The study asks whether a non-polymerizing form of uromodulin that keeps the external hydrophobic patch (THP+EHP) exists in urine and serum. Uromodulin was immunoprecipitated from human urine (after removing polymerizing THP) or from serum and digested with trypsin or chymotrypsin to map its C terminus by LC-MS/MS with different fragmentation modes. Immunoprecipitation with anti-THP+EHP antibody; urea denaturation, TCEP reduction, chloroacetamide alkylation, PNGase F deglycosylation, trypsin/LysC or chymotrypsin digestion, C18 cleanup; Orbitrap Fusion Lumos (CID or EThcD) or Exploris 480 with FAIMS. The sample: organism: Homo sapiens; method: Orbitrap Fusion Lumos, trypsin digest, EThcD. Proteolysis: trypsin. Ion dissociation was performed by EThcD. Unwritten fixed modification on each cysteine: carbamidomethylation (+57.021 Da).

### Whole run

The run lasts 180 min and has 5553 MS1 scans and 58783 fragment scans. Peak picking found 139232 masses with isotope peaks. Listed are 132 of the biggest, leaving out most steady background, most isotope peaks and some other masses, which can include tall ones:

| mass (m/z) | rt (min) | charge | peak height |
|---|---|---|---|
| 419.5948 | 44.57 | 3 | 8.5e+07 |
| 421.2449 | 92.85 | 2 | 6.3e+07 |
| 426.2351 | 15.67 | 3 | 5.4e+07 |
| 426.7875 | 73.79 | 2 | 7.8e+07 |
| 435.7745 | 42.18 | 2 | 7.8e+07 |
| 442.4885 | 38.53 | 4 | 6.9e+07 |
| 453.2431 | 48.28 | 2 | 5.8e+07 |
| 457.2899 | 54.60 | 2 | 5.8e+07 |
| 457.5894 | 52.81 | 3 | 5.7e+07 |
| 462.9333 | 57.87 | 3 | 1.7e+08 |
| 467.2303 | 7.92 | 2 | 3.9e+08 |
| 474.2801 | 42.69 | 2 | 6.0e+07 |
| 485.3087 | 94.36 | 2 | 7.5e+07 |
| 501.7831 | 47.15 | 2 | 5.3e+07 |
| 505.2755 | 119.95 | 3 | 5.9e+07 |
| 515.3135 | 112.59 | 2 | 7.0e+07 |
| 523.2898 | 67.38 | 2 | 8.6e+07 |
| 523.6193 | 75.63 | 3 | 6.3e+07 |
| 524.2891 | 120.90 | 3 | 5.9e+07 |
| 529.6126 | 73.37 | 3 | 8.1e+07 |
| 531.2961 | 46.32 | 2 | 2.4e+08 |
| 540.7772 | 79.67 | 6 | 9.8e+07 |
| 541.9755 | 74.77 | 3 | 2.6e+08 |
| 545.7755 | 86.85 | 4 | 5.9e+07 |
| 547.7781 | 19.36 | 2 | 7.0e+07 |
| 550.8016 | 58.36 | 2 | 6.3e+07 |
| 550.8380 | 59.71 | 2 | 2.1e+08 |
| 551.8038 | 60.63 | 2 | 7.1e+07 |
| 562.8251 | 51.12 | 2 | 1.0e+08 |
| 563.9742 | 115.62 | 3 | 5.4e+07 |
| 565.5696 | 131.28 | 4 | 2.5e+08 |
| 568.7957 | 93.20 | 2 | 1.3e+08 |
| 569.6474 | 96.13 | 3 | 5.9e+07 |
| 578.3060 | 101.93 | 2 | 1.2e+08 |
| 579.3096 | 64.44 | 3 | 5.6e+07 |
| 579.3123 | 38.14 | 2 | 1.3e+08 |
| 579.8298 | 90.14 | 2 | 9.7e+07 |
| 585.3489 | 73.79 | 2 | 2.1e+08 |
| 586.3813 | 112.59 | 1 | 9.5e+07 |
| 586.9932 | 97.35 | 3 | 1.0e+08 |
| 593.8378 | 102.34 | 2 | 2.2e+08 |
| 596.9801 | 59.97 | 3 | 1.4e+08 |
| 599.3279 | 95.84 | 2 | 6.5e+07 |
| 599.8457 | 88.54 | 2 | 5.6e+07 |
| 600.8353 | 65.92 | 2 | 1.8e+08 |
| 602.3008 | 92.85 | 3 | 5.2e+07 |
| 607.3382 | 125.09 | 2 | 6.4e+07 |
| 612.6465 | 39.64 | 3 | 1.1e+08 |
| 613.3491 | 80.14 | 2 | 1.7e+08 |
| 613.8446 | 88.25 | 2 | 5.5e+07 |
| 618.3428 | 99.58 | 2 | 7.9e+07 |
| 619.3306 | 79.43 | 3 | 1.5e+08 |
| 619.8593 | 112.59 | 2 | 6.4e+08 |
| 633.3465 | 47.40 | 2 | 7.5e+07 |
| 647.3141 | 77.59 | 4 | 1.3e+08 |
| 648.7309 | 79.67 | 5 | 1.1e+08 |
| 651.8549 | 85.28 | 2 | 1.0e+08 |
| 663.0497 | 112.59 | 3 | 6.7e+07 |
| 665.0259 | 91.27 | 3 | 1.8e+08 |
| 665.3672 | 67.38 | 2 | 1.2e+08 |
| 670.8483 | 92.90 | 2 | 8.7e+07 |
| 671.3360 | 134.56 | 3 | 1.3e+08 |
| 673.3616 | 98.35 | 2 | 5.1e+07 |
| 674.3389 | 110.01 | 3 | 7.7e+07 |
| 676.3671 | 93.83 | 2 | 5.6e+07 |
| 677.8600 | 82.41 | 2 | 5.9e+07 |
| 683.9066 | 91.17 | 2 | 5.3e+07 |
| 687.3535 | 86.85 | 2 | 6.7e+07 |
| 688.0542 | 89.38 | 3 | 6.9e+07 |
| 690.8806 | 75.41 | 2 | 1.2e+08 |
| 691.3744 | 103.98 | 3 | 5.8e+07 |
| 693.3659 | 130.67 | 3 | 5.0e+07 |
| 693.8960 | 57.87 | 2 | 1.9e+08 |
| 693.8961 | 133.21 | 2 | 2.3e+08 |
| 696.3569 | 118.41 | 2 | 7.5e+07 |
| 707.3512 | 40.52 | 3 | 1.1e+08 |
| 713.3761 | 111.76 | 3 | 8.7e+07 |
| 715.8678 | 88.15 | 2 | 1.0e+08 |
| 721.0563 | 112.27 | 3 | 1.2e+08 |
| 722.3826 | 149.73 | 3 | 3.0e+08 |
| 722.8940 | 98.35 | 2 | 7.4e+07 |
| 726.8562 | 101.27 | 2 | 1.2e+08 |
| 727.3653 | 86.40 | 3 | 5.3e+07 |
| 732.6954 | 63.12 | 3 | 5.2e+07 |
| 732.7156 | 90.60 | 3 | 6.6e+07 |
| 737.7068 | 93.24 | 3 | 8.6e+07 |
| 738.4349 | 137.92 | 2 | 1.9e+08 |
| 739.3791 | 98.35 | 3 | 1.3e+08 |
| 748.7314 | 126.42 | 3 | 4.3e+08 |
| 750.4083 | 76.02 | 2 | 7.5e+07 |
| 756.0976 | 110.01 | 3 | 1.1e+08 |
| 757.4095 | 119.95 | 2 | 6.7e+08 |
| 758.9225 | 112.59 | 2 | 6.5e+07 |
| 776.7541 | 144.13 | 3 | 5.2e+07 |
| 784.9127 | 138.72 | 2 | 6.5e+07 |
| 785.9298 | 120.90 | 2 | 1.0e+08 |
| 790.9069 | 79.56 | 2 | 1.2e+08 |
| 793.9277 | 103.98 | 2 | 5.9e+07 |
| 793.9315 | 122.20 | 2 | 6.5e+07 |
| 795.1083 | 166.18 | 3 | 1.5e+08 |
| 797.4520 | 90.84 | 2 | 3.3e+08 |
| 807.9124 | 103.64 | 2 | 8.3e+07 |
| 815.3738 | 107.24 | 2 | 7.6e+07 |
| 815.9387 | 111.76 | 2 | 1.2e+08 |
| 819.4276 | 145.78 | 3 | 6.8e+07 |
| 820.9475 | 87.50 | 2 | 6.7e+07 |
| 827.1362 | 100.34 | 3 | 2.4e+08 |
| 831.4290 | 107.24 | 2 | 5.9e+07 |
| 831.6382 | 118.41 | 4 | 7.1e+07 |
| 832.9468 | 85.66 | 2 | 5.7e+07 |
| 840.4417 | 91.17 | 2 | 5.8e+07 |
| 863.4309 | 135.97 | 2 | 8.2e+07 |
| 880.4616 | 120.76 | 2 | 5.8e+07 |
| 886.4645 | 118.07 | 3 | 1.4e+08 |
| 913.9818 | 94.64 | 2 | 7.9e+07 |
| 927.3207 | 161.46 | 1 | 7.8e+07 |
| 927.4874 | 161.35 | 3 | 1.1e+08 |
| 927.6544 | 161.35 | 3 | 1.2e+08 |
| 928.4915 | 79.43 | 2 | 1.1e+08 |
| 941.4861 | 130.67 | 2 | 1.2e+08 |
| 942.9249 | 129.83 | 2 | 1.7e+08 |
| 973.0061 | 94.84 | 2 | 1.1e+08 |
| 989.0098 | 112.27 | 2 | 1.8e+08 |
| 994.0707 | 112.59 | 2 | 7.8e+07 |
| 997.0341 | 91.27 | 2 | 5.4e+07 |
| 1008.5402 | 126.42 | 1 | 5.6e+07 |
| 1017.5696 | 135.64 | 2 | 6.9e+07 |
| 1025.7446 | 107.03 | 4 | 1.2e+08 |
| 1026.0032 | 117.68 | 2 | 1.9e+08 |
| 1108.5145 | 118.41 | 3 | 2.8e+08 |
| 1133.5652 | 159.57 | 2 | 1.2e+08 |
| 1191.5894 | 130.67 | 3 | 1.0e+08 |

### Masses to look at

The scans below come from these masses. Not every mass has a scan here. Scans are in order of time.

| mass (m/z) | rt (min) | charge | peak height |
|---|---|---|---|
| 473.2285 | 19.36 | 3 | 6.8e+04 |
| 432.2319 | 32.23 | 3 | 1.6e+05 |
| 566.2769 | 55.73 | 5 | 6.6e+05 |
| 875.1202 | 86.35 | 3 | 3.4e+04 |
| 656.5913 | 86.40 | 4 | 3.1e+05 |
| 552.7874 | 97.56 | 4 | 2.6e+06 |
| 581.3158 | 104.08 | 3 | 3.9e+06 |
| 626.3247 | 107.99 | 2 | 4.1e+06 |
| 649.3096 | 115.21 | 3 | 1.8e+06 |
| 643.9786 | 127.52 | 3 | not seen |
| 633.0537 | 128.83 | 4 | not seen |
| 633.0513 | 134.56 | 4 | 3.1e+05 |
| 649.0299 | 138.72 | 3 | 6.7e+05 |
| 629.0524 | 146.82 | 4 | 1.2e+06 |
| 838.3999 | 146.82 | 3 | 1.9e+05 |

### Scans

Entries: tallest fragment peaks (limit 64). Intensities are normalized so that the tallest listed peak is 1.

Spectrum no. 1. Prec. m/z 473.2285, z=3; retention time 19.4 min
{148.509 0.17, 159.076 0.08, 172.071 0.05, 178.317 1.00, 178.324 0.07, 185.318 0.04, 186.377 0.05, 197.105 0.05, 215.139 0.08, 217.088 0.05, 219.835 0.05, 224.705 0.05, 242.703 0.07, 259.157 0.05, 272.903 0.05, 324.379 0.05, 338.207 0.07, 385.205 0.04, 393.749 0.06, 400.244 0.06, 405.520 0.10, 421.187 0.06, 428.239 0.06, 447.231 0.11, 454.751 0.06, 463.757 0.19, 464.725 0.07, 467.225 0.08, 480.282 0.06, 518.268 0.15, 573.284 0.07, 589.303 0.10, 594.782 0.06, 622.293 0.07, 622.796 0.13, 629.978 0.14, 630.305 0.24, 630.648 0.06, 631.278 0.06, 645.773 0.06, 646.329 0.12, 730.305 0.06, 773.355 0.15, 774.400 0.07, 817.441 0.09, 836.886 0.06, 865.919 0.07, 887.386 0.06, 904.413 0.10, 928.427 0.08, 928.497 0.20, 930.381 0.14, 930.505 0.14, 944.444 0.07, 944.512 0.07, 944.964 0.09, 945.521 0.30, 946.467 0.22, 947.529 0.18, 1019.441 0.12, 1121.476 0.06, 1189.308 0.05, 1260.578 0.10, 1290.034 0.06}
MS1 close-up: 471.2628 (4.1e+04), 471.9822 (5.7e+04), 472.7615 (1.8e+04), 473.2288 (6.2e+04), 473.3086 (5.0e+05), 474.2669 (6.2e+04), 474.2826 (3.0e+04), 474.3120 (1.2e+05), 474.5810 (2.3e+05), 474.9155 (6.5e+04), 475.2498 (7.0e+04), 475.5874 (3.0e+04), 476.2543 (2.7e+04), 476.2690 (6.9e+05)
Putative IDs:
1) ASAYVHEEDAAVR [65%]
2) anything else [35%]
Annotation: {"y11(2+)": 630.305, "z7": 773.355, "c6": 646.329, "c9": 1019.441, "c8": 904.413, "c12": 1260.578, "prec-H2O(3+)": 467.225, "b2": 159.076, "b8": 887.386, "y10(2+)": 594.782, "z4": 400.244}

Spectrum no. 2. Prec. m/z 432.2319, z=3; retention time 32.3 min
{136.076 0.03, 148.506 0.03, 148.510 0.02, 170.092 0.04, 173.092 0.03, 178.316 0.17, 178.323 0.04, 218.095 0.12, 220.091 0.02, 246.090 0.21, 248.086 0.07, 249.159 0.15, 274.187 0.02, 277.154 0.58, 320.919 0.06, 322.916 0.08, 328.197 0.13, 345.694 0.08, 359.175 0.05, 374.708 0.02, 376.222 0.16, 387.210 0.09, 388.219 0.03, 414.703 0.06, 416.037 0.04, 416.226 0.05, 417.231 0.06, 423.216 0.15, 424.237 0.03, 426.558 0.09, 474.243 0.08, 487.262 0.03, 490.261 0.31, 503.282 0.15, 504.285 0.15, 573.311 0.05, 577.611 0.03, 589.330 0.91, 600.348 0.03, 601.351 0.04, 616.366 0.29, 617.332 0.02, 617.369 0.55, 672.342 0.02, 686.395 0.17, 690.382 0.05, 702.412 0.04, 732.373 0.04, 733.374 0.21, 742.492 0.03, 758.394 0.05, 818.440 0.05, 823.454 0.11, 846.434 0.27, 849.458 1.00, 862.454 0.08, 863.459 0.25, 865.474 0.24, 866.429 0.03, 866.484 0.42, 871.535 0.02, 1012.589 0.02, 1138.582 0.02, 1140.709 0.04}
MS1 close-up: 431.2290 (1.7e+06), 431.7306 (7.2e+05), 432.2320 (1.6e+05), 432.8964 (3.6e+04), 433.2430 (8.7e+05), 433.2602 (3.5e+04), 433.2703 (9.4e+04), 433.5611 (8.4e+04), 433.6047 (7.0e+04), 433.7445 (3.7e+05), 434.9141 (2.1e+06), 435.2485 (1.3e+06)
Putative IDs: not identified

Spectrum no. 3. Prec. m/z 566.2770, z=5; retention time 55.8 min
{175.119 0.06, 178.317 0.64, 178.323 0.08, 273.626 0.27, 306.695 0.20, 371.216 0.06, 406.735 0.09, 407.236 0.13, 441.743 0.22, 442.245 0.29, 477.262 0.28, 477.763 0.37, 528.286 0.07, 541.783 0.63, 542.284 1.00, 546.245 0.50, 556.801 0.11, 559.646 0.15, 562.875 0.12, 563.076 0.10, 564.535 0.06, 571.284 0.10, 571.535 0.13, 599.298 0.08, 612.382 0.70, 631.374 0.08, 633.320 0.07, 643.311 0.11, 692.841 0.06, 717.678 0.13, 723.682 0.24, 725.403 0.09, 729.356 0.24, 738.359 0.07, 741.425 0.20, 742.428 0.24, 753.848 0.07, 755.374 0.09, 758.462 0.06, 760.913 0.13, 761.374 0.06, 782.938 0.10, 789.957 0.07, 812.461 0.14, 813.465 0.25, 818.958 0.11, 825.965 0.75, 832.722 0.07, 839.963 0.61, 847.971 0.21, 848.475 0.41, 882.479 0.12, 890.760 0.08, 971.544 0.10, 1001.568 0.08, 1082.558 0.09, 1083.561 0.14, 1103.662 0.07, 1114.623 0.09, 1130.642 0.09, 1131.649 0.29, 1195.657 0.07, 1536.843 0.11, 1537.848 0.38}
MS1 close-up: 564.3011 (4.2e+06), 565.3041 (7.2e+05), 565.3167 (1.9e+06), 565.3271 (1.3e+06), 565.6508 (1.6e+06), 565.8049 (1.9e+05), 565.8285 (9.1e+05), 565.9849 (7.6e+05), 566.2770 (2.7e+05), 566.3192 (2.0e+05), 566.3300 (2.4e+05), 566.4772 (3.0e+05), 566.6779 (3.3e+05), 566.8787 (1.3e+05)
Putative IDs: no peptide assigned
A peptide near this m/z would explain some peaks: NRVNELGVAEPIVQR/3 at m/z 565.32, with y1 175.119, y5 612.382, y6 741.425, y7 812.461, b8 882.479, b10 1082.558

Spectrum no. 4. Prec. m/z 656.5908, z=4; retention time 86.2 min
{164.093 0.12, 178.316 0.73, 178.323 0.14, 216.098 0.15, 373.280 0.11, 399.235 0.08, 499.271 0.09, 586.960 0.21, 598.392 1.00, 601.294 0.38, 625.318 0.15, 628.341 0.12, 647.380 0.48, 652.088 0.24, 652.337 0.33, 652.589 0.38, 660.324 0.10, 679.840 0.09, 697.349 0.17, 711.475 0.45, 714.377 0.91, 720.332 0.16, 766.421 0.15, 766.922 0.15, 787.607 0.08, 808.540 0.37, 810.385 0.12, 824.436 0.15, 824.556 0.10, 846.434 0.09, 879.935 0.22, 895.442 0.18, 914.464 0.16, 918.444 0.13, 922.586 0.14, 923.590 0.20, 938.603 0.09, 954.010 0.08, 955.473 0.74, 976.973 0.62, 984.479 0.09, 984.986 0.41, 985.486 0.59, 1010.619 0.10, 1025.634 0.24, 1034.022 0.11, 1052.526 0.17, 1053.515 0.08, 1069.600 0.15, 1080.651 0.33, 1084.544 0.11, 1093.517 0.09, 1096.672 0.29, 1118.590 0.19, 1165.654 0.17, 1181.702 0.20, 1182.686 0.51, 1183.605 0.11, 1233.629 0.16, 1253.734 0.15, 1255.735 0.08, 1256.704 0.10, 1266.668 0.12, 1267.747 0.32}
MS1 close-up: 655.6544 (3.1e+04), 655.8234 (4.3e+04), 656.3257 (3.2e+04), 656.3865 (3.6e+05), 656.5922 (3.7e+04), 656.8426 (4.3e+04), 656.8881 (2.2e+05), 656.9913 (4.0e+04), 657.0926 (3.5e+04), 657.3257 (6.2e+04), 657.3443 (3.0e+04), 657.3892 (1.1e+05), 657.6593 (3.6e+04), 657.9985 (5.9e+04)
Putative IDs:
1) ANGENGALLGAPIAHKDLFCTQGIR [90%]
Annotation: {"prec-NH3(4+) M+1": 652.589, "prec-NH3(4+)": 652.337, "prec-H2O(4+)": 652.088, "z21(2+)": 1118.590, "c24(2+)": 1233.629, "c10": 914.464, "c16(2+) M+1": 766.922, "c16(2+)": 766.421, "c14": 1266.668, "c21(2+)": 1084.544, "c20(2+)": 1034.022, "z11(2+)": 679.840, "z9": 1093.517, "c19(2+)": 954.010}

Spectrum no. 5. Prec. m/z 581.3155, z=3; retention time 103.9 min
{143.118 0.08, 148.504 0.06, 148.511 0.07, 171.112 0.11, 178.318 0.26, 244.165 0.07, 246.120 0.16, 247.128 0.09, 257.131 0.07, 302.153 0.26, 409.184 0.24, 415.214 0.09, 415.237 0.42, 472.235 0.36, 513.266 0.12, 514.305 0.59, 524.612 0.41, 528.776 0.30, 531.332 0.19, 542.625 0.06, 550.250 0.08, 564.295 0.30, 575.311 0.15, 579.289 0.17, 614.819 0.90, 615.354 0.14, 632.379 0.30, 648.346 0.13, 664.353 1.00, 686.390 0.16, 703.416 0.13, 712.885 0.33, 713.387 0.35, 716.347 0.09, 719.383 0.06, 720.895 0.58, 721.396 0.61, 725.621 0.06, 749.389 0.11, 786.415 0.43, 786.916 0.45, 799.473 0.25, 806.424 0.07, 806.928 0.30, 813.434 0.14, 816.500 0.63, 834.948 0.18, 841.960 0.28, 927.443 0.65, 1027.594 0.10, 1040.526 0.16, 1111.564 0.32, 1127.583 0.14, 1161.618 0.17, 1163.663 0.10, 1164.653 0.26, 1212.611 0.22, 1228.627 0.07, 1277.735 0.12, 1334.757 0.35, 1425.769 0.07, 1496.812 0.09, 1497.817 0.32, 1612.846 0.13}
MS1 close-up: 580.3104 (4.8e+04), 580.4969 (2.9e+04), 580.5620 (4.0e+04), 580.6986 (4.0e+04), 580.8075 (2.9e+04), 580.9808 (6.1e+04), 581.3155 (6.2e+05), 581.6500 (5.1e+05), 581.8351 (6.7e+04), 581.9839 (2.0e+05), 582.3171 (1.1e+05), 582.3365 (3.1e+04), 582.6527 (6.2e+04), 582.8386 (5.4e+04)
Putative IDs:
1) GLMLVTALNPHIGYDK [99%]
Annotation: {"y12(2+)": 664.353, "y11(2+)": 614.819, "z8": 927.443, "c8": 816.500, "y13(2+) M+1": 721.396, "b5": 514.305, "y13(2+)": 720.895, "y14(2+) M+1": 786.916, "y14(2+)": 786.415, "b4": 415.237, "y14(3+)": 524.612, "y8(2+)": 472.235, "z13(2+) M+1": 713.387, "c13": 1334.757, "z13(2+)": 712.885, "z10": 1111.564, "c14": 1497.817, "y10(2+)": 564.295, "c15(2+)": 806.928, "y9(2+)": 528.776, "c6": 632.379, "b3": 302.153, "c11": 1164.653, "b8": 799.473, "z3": 409.184, "z11": 1212.611, "c5": 531.332, "z15(2+)": 834.948, "z5": 579.289, "b7": 686.390, "z2": 246.120, "z9": 1040.526, "prec-H2O(3+)": 575.311, "b6": 615.354, "y10": 1127.583, "c7": 703.416, "c15": 1612.846, "c12": 1277.735, "b2": 171.112, "c10": 1027.594, "z6": 716.347, "z2+H": 247.128, "y7(2+)": 415.214, "c14-H": 1496.812, "a2": 143.118, "y11": 1228.627, "z13+H": 1425.769}

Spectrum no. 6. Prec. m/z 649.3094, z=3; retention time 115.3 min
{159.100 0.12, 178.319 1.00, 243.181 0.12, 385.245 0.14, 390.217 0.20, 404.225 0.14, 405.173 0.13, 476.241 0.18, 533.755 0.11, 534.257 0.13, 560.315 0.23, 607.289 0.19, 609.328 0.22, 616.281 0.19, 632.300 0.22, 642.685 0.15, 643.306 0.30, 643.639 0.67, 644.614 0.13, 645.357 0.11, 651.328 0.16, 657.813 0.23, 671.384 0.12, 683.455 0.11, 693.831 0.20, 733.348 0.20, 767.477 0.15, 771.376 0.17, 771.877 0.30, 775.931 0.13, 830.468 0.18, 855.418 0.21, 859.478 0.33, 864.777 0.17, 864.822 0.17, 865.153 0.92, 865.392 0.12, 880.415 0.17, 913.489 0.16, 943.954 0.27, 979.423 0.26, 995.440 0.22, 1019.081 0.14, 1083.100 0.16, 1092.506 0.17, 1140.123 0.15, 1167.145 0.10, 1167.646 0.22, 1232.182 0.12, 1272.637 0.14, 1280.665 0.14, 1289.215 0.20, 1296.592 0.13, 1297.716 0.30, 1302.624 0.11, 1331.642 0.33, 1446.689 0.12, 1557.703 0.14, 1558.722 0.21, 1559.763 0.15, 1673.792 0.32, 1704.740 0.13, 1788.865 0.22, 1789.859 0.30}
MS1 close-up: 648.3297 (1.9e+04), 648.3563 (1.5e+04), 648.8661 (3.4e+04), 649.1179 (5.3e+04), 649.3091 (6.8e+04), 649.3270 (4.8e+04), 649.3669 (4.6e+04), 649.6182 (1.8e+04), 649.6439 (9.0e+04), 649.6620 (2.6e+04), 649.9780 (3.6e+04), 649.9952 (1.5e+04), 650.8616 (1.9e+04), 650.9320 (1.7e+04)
Putative IDs:
1) KPM(ox)NFGFLDFTNLDDR [99%]
Annotation: {"prec-NH3(3+)": 643.639, "c11": 1331.642, "c14": 1673.792, "prec-H2O(3+)": 643.306, "b13(2+) M+1": 771.877, "z8": 979.423, "b11(2+)": 657.813, "y8": 995.440, "y5": 632.300, "c7": 855.418, "z13+H": 1558.722, "y6": 733.348, "c3": 390.217, "b10(2+)": 607.289, "z5": 616.281, "b8(2+)": 476.241, "z9": 1092.506, "b13(2+)": 771.376, "y7": 880.415, "c5": 651.328, "z13": 1557.703, "y3": 405.173, "z11": 1296.592, "z14": 1704.740, "b9(2+) M+1": 534.257, "z1": 159.100, "c2": 243.181, "b9(2+)": 533.755}

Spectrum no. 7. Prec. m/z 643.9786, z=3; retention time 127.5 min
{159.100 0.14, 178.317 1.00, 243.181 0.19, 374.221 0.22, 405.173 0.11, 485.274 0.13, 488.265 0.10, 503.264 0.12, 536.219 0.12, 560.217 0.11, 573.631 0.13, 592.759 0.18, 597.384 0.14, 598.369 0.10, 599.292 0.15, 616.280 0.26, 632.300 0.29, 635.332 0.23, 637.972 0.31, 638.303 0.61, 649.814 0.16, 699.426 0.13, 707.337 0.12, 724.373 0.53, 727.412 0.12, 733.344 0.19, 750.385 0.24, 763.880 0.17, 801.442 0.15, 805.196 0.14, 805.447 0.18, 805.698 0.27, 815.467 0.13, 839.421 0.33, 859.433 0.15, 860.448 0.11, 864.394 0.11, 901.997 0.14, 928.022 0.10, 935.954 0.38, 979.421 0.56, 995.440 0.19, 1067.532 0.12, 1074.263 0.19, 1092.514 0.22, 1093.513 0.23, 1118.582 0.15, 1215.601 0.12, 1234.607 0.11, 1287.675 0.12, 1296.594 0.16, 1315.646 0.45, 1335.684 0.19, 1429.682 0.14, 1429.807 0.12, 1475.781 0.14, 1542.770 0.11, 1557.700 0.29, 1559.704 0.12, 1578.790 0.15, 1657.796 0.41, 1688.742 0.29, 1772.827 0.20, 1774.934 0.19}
Against scan 6, this peptide measures about 15.99 Da lighter. Shared peaks include that scan's y6, y8, z1, z5, z8, z9, z11 and z13. Moved by the same mass, divided by the ion's charge: that scan's b10(2+) to 599.292, b11(2+) to 649.814, c3 to 374.221, c5 to 635.332, c7 to 839.421.
Putative IDs:
1) KPMNFGFLDFTNLDDR [99%]
Annotation: {"prec-NH3(3+)": 638.303, "z8": 979.421, "c11": 1315.646, "c14": 1657.796, "c7": 839.421, "prec-H2O(3+)": 637.972, "z13": 1557.700, "z14": 1688.742, "y5": 632.300, "z5": 616.280, "c5": 635.332, "z9+H": 1093.513, "c3": 374.221, "z9": 1092.514, "c15": 1772.827, "y6": 733.344, "c2": 243.181, "y8": 995.440, "z11": 1296.594, "b11(2+)": 649.814, "b10(2+)": 599.292, "c12": 1429.682, "z1": 159.100, "c9": 1067.532, "z7": 864.394, "c13": 1542.770, "y3": 405.173, "c4": 488.265}

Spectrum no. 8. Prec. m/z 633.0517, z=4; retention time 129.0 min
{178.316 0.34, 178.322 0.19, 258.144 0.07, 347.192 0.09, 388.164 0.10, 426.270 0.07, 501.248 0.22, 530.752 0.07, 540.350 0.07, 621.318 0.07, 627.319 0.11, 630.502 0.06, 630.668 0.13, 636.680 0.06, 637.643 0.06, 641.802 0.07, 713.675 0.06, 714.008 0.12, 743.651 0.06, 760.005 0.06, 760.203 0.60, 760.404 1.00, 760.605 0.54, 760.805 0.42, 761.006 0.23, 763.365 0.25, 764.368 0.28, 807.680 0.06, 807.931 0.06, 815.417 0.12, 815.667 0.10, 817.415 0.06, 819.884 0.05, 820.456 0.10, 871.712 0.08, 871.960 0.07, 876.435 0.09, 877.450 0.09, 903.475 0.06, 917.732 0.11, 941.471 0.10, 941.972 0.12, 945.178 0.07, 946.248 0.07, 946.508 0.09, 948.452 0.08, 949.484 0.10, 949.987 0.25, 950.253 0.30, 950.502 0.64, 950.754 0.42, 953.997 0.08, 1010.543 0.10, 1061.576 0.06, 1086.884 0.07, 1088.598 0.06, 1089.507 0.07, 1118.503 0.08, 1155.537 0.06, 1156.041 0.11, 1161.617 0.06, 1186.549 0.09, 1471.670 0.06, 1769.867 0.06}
Putative IDs:
1) FGWPM(ox)GPAYLMDVVGIDTGHHGR [35%]
2) FGWPMGPAYLM(ox)DVVGIDTGHHGR [25%]
3) anything else [40%]
Annotation (top candidate): {"y20(3+) M+1": 714.008, "c22(2+)": 1186.549, "z8": 876.435, "b10-H2O": 1118.503, "c20(2+)": 1089.507, "y20(3+)": 713.675}

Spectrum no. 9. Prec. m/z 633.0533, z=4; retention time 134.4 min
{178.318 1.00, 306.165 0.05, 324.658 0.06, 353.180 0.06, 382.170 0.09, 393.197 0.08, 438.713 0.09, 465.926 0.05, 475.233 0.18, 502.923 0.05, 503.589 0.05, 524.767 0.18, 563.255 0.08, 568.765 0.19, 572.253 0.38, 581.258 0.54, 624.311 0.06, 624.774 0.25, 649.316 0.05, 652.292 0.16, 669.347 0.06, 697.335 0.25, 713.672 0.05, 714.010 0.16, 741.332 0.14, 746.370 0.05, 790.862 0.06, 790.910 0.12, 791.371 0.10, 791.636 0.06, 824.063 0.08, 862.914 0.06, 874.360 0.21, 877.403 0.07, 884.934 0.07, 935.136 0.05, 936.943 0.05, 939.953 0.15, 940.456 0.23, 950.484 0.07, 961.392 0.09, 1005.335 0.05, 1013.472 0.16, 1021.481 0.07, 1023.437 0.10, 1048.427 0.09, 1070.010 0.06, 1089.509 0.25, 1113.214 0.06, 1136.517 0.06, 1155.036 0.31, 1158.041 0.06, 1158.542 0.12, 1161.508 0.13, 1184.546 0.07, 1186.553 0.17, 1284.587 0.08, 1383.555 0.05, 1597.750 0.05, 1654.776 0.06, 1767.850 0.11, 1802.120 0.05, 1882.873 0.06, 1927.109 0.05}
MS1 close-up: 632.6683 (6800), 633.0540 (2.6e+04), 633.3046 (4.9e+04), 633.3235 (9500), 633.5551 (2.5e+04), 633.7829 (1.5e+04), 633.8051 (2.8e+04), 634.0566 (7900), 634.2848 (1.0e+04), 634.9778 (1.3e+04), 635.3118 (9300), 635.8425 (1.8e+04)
Putative IDs:
1) FGWPM(ox)GPAYLMDVVGIDTGHHGR [99%]
Annotation: {"z21(2+)": 1155.036, "y13(2+)": 697.335, "c20(2+)": 1089.509, "z18(2+) M+1": 940.456, "y10(2+)": 524.767, "y9(2+)": 475.233, "c22(2+)": 1186.553, "z19(2+)": 1013.472, "c5": 652.292, "z18(2+)": 939.953, "c21(2+) M+1": 1158.542, "c16": 1767.850, "b9": 1023.437, "c22(3+)": 791.371, "z7(2+)": 382.170, "z8(2+)": 438.713, "c11": 1284.587, "y19(2+)": 1021.481, "c8": 877.403, "z3": 353.180, "c17": 1882.873, "z6(2+)": 324.658, "c15": 1654.776, "c21(2+)": 1158.041, "y20(2+)": 1070.010, "z16(2+)": 862.914, "b10": 1136.517, "c14": 1597.750, "y20(3+)": 713.672, "z6+H": 649.316, "y14(3+)": 502.923}

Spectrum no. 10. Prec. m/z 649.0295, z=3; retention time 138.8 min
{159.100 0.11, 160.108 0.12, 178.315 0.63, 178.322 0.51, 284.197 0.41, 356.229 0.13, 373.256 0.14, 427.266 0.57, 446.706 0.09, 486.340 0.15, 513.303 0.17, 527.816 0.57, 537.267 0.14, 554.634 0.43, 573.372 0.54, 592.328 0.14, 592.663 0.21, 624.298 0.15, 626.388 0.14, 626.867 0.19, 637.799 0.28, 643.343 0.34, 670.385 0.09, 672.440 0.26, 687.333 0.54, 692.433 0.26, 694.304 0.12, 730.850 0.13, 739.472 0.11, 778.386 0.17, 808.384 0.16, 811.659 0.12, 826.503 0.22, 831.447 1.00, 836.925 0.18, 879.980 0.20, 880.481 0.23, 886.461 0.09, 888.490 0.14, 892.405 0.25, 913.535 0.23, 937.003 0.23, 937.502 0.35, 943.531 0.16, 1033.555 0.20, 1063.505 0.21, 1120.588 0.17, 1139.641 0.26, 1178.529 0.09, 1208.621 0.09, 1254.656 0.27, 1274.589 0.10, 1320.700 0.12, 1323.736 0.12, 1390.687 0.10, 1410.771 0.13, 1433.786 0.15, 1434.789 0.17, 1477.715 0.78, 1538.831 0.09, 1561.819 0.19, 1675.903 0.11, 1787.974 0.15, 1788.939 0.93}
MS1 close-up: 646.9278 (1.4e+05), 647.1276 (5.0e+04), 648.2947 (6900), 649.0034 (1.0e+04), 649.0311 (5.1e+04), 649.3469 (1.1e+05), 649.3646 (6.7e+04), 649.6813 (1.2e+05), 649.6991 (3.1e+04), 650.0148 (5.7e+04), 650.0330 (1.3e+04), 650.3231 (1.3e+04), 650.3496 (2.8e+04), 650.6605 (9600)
Putative IDs:
1) GLLPDLLSSEPDAVHILR [99%]
Annotation: {"y15(2+)": 831.447, "y15(3+)": 554.634, "b3": 284.197, "c12": 1254.656, "c11": 1139.641, "z6": 692.433, "z16(2+) M+1": 880.481, "c9": 913.535, "c8": 826.503, "y16(3+) M+1": 592.663, "z16(2+)": 879.980, "z9": 1033.555, "c15": 1561.819, "z10": 1120.588, "c5": 513.303, "z13+H": 1434.789, "z13": 1433.786, "c17": 1787.974, "c6": 626.388, "y16(3+)": 592.328, "z12": 1320.700, "c7": 739.472, "z1": 159.100, "z11+H": 1208.621}

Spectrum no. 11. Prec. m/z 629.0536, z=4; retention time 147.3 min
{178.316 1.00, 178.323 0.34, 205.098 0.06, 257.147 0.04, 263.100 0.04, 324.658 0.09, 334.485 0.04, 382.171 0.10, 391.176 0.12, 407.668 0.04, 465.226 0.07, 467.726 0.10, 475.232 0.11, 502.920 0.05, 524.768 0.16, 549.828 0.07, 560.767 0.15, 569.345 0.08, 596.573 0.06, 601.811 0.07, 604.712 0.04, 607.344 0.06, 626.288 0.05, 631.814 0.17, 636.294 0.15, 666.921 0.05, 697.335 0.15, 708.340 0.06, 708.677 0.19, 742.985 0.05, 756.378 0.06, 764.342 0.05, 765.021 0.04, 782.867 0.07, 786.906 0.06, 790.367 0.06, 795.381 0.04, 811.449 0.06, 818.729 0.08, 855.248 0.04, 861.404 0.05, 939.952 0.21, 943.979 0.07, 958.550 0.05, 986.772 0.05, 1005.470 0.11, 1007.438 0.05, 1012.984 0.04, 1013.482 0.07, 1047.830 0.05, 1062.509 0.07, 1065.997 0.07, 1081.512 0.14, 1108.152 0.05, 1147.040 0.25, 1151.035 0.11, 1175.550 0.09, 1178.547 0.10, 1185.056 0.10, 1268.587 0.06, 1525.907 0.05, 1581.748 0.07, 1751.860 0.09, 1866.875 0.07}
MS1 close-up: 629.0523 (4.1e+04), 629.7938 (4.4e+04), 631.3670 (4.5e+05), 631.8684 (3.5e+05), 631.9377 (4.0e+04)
Against scan 9, this peptide measures about 16.00 Da lighter. Shared peaks include that scan's y9(2+), y10(2+), y13(2+), y14(3+), z6(2+), z7(2+) and z18(2+). Shifted by that mass: that scan's b9 to 1007.438, c5 to 636.294, c8 to 861.404, c11 to 1268.587, c14 to 1581.748.
Putative IDs:
1) FGWPMGPAYLMDVVGIDTGHHGR [99%]
Annotation: {"z21(2+)": 1147.040, "z18(2+)": 939.952, "y12(2+)": 631.814, "y10(2+)": 524.768, "c5": 636.294, "y13(2+)": 697.335, "c20(2+)": 1081.512, "b3": 391.176, "z19(2+)": 1005.470, "y9(2+)": 475.232, "z7(2+)": 382.171, "c22(2+)": 1178.547, "z22(2+)": 1175.550, "z6(2+)": 324.658, "c16": 1751.860, "y19(2+)": 1013.482, "c14": 1581.748, "c17": 1866.875, "y13(3+)": 465.226, "c11": 1268.587, "y20(3+)": 708.340, "b2": 205.098, "c7": 790.367, "z7+H": 764.342, "b9": 1007.438, "y14(3+)": 502.920, "c8": 861.404, "z21(3+)": 765.021}

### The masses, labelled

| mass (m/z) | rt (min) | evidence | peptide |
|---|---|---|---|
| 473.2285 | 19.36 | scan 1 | ASAYVHEEDAAVR (uncertain) |
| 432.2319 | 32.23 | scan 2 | no label |
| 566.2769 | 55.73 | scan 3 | no label |
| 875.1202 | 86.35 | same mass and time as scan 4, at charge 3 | ANGENGALLGAPIAHKDLFCTQGIR |
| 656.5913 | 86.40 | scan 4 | ANGENGALLGAPIAHKDLFCTQGIR |
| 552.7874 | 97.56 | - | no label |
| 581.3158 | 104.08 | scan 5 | GLMLVTALNPHIGYDK |
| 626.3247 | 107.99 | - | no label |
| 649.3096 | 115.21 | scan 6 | KPM(ox)NFGFLDFTNLDDR |
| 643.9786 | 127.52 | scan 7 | KPMNFGFLDFTNLDDR |
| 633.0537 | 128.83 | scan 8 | FGWPM(ox)GPAYLMDVVGIDTGHHGR (only a guess) |
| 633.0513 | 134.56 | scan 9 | FGWPM(ox)GPAYLMDVVGIDTGHHGR |
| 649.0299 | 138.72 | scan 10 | GLLPDLLSSEPDAVHILR |
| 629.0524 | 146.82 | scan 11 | FGWPMGPAYLMDVVGIDTGHHGR |
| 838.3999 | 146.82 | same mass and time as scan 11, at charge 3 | FGWPMGPAYLMDVVGIDTGHHGR |